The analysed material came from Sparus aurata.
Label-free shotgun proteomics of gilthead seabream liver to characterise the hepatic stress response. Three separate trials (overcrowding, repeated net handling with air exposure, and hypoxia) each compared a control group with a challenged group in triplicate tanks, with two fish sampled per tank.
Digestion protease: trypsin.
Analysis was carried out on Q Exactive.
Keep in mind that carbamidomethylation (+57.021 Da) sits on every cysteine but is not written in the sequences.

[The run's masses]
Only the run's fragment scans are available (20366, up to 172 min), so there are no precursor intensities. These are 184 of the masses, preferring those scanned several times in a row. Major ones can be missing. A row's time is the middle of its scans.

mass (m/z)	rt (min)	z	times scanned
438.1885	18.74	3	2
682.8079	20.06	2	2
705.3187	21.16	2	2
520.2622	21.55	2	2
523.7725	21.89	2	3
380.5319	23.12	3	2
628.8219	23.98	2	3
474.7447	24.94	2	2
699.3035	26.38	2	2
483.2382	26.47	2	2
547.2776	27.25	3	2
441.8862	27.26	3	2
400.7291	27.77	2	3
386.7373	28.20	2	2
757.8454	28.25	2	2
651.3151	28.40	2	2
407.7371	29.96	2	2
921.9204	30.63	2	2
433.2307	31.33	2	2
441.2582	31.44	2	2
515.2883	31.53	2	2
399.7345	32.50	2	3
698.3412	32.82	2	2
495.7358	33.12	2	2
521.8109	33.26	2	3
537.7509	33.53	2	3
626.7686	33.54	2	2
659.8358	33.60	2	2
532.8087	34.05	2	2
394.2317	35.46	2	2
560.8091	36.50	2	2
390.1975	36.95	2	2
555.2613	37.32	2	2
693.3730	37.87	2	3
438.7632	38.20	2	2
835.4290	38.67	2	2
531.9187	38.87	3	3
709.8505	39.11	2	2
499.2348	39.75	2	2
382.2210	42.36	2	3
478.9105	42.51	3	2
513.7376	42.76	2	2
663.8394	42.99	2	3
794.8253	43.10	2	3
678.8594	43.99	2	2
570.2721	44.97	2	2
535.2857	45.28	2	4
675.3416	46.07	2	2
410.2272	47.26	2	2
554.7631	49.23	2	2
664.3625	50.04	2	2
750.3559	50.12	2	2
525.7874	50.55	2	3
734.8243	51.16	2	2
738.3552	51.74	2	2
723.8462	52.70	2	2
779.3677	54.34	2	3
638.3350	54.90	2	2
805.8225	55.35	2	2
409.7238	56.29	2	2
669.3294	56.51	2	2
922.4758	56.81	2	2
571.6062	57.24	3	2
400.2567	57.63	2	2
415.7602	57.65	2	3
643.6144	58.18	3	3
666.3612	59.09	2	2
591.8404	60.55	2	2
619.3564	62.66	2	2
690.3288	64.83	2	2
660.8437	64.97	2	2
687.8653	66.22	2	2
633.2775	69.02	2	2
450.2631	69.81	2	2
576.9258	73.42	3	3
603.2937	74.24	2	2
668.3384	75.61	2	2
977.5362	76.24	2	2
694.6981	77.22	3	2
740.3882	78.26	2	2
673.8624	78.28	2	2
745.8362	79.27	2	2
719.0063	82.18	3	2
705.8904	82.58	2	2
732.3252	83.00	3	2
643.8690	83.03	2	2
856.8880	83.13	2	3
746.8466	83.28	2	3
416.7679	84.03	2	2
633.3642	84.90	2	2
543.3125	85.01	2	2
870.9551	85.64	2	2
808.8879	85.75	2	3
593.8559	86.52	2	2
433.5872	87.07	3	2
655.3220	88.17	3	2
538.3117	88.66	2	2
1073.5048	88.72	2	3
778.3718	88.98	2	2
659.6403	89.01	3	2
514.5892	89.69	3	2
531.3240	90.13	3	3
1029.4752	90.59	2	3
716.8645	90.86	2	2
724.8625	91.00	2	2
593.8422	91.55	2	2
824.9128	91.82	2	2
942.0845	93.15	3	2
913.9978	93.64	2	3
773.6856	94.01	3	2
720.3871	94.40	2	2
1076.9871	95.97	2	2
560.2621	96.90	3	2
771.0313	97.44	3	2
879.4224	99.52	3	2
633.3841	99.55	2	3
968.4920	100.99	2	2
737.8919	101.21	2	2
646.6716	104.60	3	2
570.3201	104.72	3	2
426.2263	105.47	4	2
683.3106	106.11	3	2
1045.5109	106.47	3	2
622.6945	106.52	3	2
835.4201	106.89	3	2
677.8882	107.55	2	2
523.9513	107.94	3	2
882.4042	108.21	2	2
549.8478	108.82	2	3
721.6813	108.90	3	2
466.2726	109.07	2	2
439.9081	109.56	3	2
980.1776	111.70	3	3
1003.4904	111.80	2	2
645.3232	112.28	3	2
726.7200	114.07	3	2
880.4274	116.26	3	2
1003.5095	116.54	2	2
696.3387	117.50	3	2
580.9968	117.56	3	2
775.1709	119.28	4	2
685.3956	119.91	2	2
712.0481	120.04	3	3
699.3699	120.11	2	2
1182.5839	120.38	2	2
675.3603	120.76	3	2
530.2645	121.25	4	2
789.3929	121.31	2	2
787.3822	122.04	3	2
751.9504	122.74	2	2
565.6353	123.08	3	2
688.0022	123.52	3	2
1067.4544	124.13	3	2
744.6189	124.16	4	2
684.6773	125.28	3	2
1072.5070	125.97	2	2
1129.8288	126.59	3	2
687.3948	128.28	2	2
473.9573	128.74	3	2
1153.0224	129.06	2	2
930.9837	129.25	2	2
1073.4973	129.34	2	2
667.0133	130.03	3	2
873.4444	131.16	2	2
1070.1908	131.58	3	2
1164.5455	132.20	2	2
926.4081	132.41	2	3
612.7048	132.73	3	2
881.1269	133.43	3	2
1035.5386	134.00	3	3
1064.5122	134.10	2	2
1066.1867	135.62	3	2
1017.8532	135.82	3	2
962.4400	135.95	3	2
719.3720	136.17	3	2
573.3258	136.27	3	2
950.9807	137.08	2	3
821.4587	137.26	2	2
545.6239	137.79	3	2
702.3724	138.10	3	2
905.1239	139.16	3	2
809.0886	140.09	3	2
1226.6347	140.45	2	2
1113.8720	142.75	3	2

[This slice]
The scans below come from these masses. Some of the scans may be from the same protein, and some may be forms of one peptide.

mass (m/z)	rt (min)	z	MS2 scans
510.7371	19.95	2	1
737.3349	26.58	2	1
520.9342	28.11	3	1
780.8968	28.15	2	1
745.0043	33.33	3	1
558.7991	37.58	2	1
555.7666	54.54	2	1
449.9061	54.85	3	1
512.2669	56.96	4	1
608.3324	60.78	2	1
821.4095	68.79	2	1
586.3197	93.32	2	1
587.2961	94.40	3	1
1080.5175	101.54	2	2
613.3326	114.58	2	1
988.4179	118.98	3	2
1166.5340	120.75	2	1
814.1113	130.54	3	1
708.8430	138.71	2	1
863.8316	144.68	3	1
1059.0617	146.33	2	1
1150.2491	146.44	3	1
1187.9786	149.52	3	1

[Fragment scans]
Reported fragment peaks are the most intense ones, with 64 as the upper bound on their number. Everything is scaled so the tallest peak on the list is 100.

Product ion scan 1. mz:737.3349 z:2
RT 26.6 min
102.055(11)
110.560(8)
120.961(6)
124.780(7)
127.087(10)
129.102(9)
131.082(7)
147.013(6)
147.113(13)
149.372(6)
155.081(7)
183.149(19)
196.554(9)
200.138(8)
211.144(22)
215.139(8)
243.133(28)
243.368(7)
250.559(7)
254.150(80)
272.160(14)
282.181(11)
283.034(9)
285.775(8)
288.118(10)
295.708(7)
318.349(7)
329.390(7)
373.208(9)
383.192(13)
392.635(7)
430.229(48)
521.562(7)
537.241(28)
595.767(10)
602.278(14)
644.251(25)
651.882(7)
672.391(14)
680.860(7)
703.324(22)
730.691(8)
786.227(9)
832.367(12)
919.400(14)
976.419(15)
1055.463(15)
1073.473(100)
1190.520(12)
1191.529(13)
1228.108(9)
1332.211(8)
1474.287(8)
Best hit: GTLEPGSETGDGPEK
Chance of being right: 90%
Source protein: Bridge-like lipid transfer protein family member 3B (BLTP3B, A0A671VSM0)
Ion assignments: E immonium 102.06, PG-CO internal 127.09, y1-H2O 129.10, a2 131.08, y1 147.11, PG internal 155.08, TL internal 215.14, LE internal 243.13, b3-H2O 254.15, b3 272.16, ETG internal 288.12, y3 373.21, b4-H2O 383.19, y4 430.23, y11++ 537.24, y6 602.28, y7 703.32, y8 832.37, y9 919.40, y10 976.42, y11-H2O 1055.46, y11 1073.47

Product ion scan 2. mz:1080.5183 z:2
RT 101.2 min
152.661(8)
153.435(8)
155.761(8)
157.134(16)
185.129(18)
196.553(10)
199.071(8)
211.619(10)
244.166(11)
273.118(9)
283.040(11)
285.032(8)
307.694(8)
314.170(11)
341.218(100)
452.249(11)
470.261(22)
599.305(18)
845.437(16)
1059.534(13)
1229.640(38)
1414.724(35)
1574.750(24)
Best hit: ALESGQCGGAGLDVFVEEPPK
Chance of being right: 99%
Source protein: D-3-phosphoglycerate dehydrogenase (PHGDH, A0A671YUI3)
Ion assignments: a2 157.13, b2 185.13, y2 244.17, SGQ internal 273.12, b3 314.17, y3 341.22, y4-H2O 452.25, y4 470.26, y5 599.31, y7 845.44, y9 1059.53, y11 1229.64, y14 1414.72, y15 1574.75

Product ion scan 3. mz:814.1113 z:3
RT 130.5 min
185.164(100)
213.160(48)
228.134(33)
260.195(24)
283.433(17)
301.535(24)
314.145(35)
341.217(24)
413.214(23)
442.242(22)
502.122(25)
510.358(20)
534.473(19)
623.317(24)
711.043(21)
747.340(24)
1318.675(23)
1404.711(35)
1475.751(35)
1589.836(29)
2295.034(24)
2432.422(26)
Best hit: LVGAVNAQVLASTFSQESHQLIK
Chance of being right: 60%
Other possibilities: other 40%
Source protein: D-3-phosphoglycerate dehydrogenase (PHGDH, A0A671YUI3), if the peptide is right
Ion assignments: a2 185.16, b2 213.16, QV internal 228.13, y2 260.20, NAQ internal 314.15, b4 341.22, VNAQ internal 413.21, y12 1404.71, y13 1475.75

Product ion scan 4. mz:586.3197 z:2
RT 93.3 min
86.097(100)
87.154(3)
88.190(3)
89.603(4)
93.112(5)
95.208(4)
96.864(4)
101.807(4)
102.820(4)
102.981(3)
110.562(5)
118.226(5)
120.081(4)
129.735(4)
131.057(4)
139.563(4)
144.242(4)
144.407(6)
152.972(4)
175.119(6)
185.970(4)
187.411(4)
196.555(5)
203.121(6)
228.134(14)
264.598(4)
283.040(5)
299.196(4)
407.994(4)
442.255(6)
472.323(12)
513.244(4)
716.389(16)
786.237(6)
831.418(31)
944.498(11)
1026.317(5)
Best hit: GGIIDEDALLR
Chance of being right: 99%
Source protein: D-3-phosphoglycerate dehydrogenase (PHGDH, A0A671YUI3)
Ion assignments: L/I immonium 86.10, y1 175.12, b3 228.13, y4 472.32, y6 716.39, y7 831.42, y8 944.50

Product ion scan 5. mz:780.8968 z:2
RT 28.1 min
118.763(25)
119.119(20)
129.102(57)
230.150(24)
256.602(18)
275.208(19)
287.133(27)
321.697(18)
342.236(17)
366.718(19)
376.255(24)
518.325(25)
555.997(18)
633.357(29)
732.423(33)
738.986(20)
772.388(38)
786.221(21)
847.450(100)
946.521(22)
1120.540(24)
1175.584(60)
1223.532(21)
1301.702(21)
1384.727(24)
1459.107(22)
Best hit: AGTGVDNVDVDAATKK
Chance of being right: 99%
Source protein: D-3-phosphoglycerate dehydrogenase (PHGDH, A0A671YUI3)
Ion assignments: y1-H2O 129.10, TK internal 230.15, y2 275.21, b4 287.13, y3 376.26, y5 518.33, y6 633.36, y7 732.42, precursor-NH3++ 772.39, y8 847.45, y9 946.52, y11 1175.58

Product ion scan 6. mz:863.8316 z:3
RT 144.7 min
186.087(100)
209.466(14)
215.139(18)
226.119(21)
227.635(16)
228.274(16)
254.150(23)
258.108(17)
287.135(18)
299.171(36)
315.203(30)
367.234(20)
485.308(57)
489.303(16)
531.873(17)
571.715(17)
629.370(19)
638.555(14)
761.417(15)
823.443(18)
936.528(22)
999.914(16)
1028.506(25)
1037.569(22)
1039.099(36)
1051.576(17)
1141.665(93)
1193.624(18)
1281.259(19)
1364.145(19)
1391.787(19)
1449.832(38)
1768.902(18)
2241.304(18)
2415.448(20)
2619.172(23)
Best hit: GQLLTPGVIYVGHLPLGLFEPQLK
Chance of being right: 90%
Source protein: Nucleolar protein interacting with the FHA domain of MKI67 (NIFK, A0A671WX31)
Ion assignments: b2 186.09, PGV internal 254.15, b3 299.17, PGVI internal 367.23, y4 485.31, PGVIYV internal 629.37, y6 761.42, y19++ 1039.10, b11 1141.67, y12 1391.79

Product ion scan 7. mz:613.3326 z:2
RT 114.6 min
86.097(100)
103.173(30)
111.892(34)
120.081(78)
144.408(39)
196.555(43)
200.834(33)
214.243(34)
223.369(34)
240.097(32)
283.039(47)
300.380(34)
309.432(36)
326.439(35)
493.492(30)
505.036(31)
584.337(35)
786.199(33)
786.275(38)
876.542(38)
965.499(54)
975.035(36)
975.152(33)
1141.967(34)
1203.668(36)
Best hit: no reliable match

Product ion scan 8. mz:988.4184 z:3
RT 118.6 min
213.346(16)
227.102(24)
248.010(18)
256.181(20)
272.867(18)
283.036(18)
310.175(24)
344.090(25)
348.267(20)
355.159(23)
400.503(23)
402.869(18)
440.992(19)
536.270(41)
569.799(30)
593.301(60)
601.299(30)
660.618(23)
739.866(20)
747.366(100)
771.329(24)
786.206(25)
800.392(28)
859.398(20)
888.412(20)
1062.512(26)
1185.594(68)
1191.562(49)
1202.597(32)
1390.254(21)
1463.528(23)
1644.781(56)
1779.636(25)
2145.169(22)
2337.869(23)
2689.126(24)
Best hit: KPEDWDEDM[Oxidation]DGEWEPPMIPNPEYK
Chance of being right: 90%
Source protein: Calreticulin (calr3b, A0A671YW03)
Ion assignments: b4-NH3++ 227.10, y2 310.18, y4 536.27, y10++ 593.30, y6 747.37, b6 771.33, y10 1185.59, b12 1463.53

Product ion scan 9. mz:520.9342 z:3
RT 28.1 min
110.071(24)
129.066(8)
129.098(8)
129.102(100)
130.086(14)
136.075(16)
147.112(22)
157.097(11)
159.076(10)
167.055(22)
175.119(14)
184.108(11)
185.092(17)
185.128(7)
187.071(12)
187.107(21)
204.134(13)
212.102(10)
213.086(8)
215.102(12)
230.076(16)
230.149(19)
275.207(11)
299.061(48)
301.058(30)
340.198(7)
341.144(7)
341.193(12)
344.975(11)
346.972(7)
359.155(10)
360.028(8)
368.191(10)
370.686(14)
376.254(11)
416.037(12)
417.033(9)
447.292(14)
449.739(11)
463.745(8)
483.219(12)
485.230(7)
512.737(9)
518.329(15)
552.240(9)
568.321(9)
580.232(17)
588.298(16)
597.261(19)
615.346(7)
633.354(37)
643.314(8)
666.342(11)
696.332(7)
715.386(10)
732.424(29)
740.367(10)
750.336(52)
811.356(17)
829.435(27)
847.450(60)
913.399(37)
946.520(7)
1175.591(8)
Same neutral mass as scan 5, in a different charge state and at about the same time. Recurring here: that scan's y2, y3, y5, y6, y7, y8, y9 and y11.
Best hit: AGTGVDNVDVDAATKK
Chance of being right: 99%
Source protein: D-3-phosphoglycerate dehydrogenase (PHGDH, A0A671YUI3)
Ion assignments: b2 129.07, y1-H2O 129.10, y1-NH3 130.09, y1 147.11, b3-H2O 212.10, y2 275.21, DAAT internal 359.16, b5-H2O 368.19, y3 376.25, y4 447.29, b6-H2O 483.22, y5 518.33, y11++ 588.30, b7-H2O 597.26, y6-H2O 615.35, y6 633.35, y13++ 666.34, b8-H2O 696.33, y7 732.42, b9-H2O 811.36, y8-H2O 829.44, y8 847.45, y9 946.52, y11 1175.59

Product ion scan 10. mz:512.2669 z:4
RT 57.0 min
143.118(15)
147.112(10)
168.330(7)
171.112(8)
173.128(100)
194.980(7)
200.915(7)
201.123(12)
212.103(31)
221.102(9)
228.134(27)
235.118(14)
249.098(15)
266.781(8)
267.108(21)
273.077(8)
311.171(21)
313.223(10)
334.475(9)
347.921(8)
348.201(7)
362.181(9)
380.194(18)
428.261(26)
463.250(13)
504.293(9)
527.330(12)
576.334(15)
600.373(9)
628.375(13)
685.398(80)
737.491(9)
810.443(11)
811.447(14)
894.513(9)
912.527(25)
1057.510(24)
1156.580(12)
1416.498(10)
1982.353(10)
Best hit: SLIEHPNVVSCPHLGASTK
Chance of being right: 90%
Source protein: D-3-phosphoglycerate dehydrogenase (PHGDH, A0A671YUI3)
Ion assignments: y1 147.11, a2 173.13, b2 201.12, PNV internal 311.17, PHL internal 348.20, IEH-H2O internal 362.18, IEH internal 380.19, y5 463.25, y6 576.33, y8 810.44, y10 1057.51, y11 1156.58

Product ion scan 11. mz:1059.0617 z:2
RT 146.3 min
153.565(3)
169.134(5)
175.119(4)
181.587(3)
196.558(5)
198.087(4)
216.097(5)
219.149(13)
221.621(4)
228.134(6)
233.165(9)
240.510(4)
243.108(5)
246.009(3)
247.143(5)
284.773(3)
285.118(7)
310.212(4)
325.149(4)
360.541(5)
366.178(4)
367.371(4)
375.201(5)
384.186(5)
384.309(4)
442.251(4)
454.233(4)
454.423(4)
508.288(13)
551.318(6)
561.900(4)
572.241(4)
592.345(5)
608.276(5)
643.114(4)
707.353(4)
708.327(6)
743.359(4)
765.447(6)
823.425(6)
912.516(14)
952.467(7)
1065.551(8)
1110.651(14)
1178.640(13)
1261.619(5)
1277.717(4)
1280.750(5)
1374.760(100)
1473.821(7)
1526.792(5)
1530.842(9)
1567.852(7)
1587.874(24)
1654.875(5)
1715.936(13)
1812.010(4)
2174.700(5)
Best hit: ASGSVQGGVPVLLELSDSVFR
Chance of being right: 99%
Source protein: D-3-phosphoglycerate dehydrogenase (PHGDH, A0A671YUI3)
Ion assignments: y1 175.12, b3-H2O 198.09, b3 216.10, VF-CO internal 219.15, VQ internal 228.13, QGG internal 243.11, VF internal 247.14, b4-H2O 285.12, PVL internal 310.21, b5-H2O 384.19, y4 508.29, b9 743.36, y7 823.43, y8 952.47, y9 1065.55, y10 1178.64, y11 1277.72, y12 1374.76, y13 1473.82, y14 1530.84, y15 1587.87, y16 1715.94

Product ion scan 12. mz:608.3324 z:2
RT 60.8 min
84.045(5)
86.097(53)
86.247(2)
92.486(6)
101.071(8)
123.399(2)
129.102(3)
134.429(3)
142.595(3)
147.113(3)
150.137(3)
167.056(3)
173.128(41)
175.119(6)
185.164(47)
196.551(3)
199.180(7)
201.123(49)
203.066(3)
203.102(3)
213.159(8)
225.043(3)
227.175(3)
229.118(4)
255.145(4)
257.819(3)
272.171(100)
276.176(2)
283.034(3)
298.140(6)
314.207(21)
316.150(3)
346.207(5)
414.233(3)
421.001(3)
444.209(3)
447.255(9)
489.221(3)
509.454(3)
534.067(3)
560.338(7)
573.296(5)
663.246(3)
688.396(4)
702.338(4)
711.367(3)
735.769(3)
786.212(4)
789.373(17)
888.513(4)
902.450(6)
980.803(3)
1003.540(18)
Best hit: TVLISESVDPR
Chance of being right: 99%
Source protein: D-3-phosphoglycerate dehydrogenase (PHGDH, A0A671YUI3)
Ion assignments: E-H2O immonium 84.05, L/I immonium 86.10, a2 173.13, y1 175.12, VL-CO internal 185.16, LI-CO internal 199.18, b2 201.12, VL internal 213.16, LI internal 227.18, y2-NH3 255.15, y2 272.17, ESV-H2O internal 298.14, b3 314.21, ESV internal 316.15, y5 573.30, y6 702.34, y7 789.37, y8 902.45

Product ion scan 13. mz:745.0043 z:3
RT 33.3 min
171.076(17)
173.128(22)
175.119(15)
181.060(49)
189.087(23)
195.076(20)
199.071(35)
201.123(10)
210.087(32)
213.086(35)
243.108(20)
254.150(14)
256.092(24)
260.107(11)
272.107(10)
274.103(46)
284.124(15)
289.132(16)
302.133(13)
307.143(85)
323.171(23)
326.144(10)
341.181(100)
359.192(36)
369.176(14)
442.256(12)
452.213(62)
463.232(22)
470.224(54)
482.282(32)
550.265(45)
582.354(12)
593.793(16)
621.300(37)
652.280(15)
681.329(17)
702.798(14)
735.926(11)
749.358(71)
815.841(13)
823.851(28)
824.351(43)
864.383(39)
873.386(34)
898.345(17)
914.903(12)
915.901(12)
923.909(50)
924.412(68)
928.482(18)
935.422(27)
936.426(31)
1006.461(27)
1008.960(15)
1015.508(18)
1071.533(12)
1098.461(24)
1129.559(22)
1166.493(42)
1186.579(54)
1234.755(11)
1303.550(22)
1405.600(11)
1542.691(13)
Best hit: ESGITVNQTHCAADGAASGVCK
Chance of being right: 99%
Source protein: D-3-phosphoglycerate dehydrogenase (PHGDH, A0A671YUI3)
Ion assignments: TV-CO internal 173.13, a2 189.09, b2-H2O 199.07, TV internal 201.12, NQ internal 243.11, b3-H2O 256.09, VC internal 260.11, b3 274.10, y2-H2O 289.13, y2 307.14, SGIT internal 359.19, b4-H2O 369.18, y4 463.23, b5-H2O 470.22, y5 550.27, y6 621.30, y13++ 652.28, y14++ 702.80, y8 749.36, y16++ 823.85, y16++ iso1 824.35, y9 864.38, y17++ 873.39, y18-H2O++ 914.90, y18++ 923.91, y18++ iso1 924.41, y10 935.42, y10 iso1 936.43, y11 1006.46, y20++ 1008.96, y12 1166.49, y13 1303.55

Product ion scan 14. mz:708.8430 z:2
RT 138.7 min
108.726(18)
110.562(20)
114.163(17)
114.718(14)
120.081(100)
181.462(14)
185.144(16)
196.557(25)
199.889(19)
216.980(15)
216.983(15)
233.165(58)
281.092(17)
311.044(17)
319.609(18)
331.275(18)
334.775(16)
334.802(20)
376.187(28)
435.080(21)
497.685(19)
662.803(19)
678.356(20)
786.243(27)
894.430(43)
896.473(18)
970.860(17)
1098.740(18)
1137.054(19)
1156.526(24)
Best hit: LFDFTDFDIQR
Chance of being right: 90%
Source protein: Epoxide hydrolase (EPHX1, A0A671TW86)
Ion assignments: F immonium 120.08, a2 233.17, b3 376.19, y5 678.36, y7 894.43, y9 1156.53

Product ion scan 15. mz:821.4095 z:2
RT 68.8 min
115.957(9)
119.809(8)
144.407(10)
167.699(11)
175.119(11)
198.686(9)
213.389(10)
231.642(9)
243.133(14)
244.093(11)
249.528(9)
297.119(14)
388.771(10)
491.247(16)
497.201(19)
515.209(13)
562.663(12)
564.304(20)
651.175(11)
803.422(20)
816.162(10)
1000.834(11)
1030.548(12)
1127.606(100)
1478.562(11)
Best hit: EAENAPGAVTLDEVAR
Chance of being right: 90%
Source protein: Monocarboxylate transporter 1 (SLC16A1, A0A671V9E4)
Ion assignments: y1 175.12, EN internal 244.09, b5-H2O 497.20, b5 515.21, y11++ 564.30, y7 803.42, y10 1030.55, y11 1127.61

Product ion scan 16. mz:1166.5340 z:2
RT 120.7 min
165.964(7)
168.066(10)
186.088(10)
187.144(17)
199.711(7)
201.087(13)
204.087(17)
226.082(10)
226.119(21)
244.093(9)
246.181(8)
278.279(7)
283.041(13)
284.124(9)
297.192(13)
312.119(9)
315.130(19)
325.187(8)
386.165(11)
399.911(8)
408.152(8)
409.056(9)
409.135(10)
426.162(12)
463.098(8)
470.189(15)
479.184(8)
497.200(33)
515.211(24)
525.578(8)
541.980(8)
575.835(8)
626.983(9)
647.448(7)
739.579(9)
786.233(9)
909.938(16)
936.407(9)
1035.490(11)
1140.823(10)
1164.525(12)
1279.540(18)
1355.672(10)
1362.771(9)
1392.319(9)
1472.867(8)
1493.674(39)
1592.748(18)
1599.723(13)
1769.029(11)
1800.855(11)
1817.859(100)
Relative to scan 15, the neutral mass is about 690.25 Da heavier. The peaks in common include scan 15's b5. Shifted by that mass: scan 15's y7 to 1493.67 (y13 here), y11 to 1817.86 (y17 here).
Best hit: EAENAPGAVTLDEVARMDEDTV
Chance of being right: 90%
Source protein: Monocarboxylate transporter 1 (SLC16A1, A0A671V9E4)
Ion assignments: NA internal 186.09, b2 201.09, EN-H2O internal 226.08, APG internal 226.12, EN internal 244.09, b3-H2O 312.12, AEN internal 315.13, PGAV internal 325.19, AENA internal 386.17, b4-H2O 426.16, b5-H2O 497.20, b5 515.21, y8 936.41, y9 1035.49, y10 1164.53, y11 1279.54, y13 1493.67, y14 1592.75, y17-NH3 1800.86, y17 1817.86

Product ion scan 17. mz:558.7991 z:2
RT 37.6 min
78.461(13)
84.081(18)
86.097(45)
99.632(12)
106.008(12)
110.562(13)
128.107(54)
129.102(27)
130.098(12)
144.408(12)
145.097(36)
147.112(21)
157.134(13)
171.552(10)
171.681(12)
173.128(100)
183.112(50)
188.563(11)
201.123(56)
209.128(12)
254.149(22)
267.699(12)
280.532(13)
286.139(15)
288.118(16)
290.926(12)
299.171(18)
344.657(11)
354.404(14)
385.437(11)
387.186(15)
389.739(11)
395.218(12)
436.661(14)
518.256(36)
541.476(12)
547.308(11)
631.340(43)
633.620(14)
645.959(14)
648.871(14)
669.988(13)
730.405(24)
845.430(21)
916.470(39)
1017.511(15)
Best hit: VTADVINAADK
Chance of being right: 99%
Source protein: D-3-phosphoglycerate dehydrogenase (PHGDH, A0A671YUI3)
Ion assignments: K-NH3 immonium 84.08, L/I immonium 86.10, y1-H2O 129.10, y1 147.11, a2 173.13, b2-H2O 183.11, b2 201.12, b3-H2O 254.15, ADV internal 286.14, TAD internal 288.12, INA internal 299.17, b4 387.19, y5 518.26, y6 631.34, y7 730.41, y8 845.43, y9 916.47, y10 1017.51

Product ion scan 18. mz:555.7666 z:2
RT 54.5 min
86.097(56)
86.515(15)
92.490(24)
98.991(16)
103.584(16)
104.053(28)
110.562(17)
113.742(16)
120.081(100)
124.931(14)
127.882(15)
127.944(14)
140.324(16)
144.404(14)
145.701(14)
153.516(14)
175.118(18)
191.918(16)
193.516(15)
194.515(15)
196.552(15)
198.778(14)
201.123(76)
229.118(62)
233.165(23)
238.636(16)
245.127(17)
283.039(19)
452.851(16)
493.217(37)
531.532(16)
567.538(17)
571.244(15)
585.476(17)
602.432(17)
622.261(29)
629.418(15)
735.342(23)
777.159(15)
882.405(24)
Best hit: VEFLECSAR
Chance of being right: 99%
Source protein: Signal recognition particle receptor subunit beta (srprb, A0A671VLV8)
Ion assignments: L/I immonium 86.10, F immonium 120.08, y1 175.12, a2 201.12, b2 229.12, y4 493.22, y5 622.26, y6 735.34, y7 882.41

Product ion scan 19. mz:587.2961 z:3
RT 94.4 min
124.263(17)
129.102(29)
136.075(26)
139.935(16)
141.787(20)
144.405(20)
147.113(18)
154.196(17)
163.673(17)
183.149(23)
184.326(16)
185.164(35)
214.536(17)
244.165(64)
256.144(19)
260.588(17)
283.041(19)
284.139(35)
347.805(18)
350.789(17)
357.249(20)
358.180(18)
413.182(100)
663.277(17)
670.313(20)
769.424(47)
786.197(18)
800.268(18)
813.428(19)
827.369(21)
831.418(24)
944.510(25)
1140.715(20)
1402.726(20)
Best hit: M[Oxidation]PLKDDFQPWEIPK
Chance of being right: 90%
Source protein: Ependymin-2-like (LOC115590600, A0A671U347)
Ion assignments: y1-H2O 129.10, y1 147.11, y2 244.17, y3 357.25, b3 358.18, PWE internal 413.18, y6 769.42

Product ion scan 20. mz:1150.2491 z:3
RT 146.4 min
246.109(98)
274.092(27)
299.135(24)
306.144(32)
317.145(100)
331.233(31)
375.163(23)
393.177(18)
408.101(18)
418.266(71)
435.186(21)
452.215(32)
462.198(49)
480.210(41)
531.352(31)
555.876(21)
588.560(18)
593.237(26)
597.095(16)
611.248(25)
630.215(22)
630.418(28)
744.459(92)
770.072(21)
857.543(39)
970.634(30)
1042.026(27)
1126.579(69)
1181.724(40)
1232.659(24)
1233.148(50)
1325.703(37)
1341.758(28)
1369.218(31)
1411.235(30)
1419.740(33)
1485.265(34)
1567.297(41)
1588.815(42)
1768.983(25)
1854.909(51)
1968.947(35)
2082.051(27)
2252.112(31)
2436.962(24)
Best hit: SSAAYMTSSVLVGLLNHESCCPNLINVLSLAK
Chance of being right: 99%
Source protein: D-3-phosphoglycerate dehydrogenase (PHGDH, A0A671YUI3)
Ion assignments: b3 246.11, b4-H2O 299.14, AAY internal 306.14, b4 317.15, y3 331.23, SAAY internal 393.18, SCC internal 408.10, y4 418.27, a5 452.22, b5-H2O 462.20, b5 480.21, y5 531.35, b6-H2O 593.24, b6 611.25, y6 630.42, y7 744.46, y8 857.54, y9 970.63, y20++ 1126.58, y11 1181.72, y22++ 1232.66, y24++ 1325.70, y12 1341.76, y25++ 1369.22, y26-NH3++ 1411.24, y26++ 1419.74, y27++ 1485.27, y14 1588.82, y16 1854.91, y17 1968.95, y18 2082.05

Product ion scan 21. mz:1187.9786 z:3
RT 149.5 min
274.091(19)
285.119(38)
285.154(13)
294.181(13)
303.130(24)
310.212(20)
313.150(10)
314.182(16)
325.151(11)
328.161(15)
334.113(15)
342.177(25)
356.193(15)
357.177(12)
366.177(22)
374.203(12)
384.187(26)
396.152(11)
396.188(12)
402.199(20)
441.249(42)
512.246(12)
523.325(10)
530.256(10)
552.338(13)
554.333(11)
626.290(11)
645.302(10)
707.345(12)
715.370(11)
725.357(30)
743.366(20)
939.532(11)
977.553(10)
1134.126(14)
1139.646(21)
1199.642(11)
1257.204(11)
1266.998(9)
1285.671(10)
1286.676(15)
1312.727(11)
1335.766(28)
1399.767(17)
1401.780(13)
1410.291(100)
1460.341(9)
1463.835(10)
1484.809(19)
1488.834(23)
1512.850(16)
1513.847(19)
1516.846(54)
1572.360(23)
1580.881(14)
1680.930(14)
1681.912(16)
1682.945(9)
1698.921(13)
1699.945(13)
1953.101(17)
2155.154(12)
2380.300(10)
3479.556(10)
Best hit: ASGSVQGGVPVLLELSDSVFRQPVSLTGNLLFFK
Chance of being right: 90%
Source protein: D-3-phosphoglycerate dehydrogenase (PHGDH, A0A671YUI3)
Ion assignments: b4-H2O 285.12, VQG internal 285.15, y2 294.18, b4 303.13, PVL internal 310.21, VQGG internal 342.18, a5 374.20, b5-H2O 384.19, b5 402.20, y3 441.25, b6-H2O 512.25, b6 530.26, PVLLE internal 552.34, y4 554.33, b8-H2O 626.29, a9 715.37, b9-H2O 725.36, b9 743.37, y8 939.53, y10 1139.65, y12 1335.77, y25-NH3++ 1401.78, y25++ 1410.29, y13 1463.84, y28++ 1516.85, y29-NH3++ 1572.36, y29++ 1580.88, y17 1953.10, y19 2155.15

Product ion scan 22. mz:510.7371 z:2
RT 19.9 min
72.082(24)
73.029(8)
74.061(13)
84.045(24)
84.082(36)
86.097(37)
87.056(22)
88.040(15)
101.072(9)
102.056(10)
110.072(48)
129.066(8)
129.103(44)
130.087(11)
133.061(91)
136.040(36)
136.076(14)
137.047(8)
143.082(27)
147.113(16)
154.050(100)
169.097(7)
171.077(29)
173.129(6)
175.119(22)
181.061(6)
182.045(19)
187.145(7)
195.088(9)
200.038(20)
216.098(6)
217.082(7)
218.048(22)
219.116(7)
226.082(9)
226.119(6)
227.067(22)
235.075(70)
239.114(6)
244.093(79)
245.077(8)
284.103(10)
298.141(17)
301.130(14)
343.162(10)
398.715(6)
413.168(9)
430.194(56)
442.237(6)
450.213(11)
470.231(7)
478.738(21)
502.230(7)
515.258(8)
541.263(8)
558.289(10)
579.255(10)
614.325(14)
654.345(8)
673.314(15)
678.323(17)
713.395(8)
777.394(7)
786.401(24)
Best hit: SM[Oxidation]LDKPAEN
Chance of being right: 99%
Source protein: Platelet-activating factor acetylhydrolase IB subunit alpha1 (PAFAH1B3, A0A671WH66)
Ion assignments: E-H2O immonium 84.05, K-NH3 immonium 84.08, L/I immonium 86.10, N immonium 87.06, D immonium 88.04, E immonium 102.06, y1 133.06, b2-CH4SO 171.08, b2 235.08, y2-H2O 244.09, y2-NH3 245.08, PAE internal 298.14, y4-NH3 413.17, y4 430.19, precursor-CH4SO++ 478.74, y5-NH3 541.26, y5 558.29, y6 673.31, y7 786.40

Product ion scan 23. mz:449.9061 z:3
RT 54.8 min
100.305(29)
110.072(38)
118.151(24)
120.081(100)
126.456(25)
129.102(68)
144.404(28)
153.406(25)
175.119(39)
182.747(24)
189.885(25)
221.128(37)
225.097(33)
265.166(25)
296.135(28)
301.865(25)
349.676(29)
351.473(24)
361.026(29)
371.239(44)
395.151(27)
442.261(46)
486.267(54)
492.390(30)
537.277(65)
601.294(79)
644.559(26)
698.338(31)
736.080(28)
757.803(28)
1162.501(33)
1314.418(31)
Best hit: SHALAGIPDDVPR
Chance of being right: 99%
Source protein: Adducin 3 (gamma) a (ADD3, A0A671W637)
Ion assignments: H immonium 110.07, y1 175.12, b2 225.10, b3 296.14, y6++ 349.68, y3 371.24, y4 486.27, b6 537.28, y5 601.29, y6 698.34

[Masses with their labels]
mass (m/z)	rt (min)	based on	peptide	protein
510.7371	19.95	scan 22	SM[Oxidation]LDKPAEN	PAFAH1B3
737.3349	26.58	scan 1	GTLEPGSETGDGPEK	BLTP3B
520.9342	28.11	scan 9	AGTGVDNVDVDAATKK	PHGDH
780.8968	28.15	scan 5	AGTGVDNVDVDAATKK	PHGDH
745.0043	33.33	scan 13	ESGITVNQTHCAADGAASGVCK	PHGDH
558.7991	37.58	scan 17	VTADVINAADK	PHGDH
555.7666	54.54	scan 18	VEFLECSAR	srprb
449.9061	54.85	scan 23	SHALAGIPDDVPR	ADD3
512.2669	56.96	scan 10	SLIEHPNVVSCPHLGASTK	PHGDH
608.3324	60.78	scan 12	TVLISESVDPR	PHGDH
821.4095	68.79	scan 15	EAENAPGAVTLDEVAR	SLC16A1
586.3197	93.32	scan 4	GGIIDEDALLR	PHGDH
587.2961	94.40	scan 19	M[Oxidation]PLKDDFQPWEIPK	Ependymin-2-like (A0A671U347)
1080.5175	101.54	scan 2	ALESGQCGGAGLDVFVEEPPK	PHGDH
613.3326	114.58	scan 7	no label	-
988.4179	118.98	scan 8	KPEDWDEDM[Oxidation]DGEWEPPMIPNPEYK	calr3b
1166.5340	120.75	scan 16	EAENAPGAVTLDEVARMDEDTV	SLC16A1
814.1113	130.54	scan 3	LVGAVNAQVLASTFSQESHQLIK (uncertain)	PHGDH, if the peptide is right
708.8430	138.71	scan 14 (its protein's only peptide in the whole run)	LFDFTDFDIQR	EPHX1 (rests on one peptide)
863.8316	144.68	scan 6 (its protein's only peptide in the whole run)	GQLLTPGVIYVGHLPLGLFEPQLK	NIFK (rests on one peptide)
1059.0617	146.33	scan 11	ASGSVQGGVPVLLELSDSVFR	PHGDH
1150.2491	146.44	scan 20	SSAAYMTSSVLVGLLNHESCCPNLINVLSLAK	PHGDH
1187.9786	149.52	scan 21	ASGSVQGGVPVLLELSDSVFRQPVSLTGNLLFFK	PHGDH

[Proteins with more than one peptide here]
- Scans 2, 4, 5, 9, 10, 11, 12, 13, 17, 20 and 21: 10 peptides of D-3-phosphoglycerate dehydrogenase (PHGDH, A0A671YUI3). These scans cover residues 8-18, 59-69, 76-91, 237-268, 271-289, 367-420 and 432-465 of its 528 residues. Scan 3 may belong here too.
- Scans 15 and 16: 2 peptides of Monocarboxylate transporter 1 (SLC16A1, A0A671V9E4). These scans cover residues 467-488 of its 488 residues.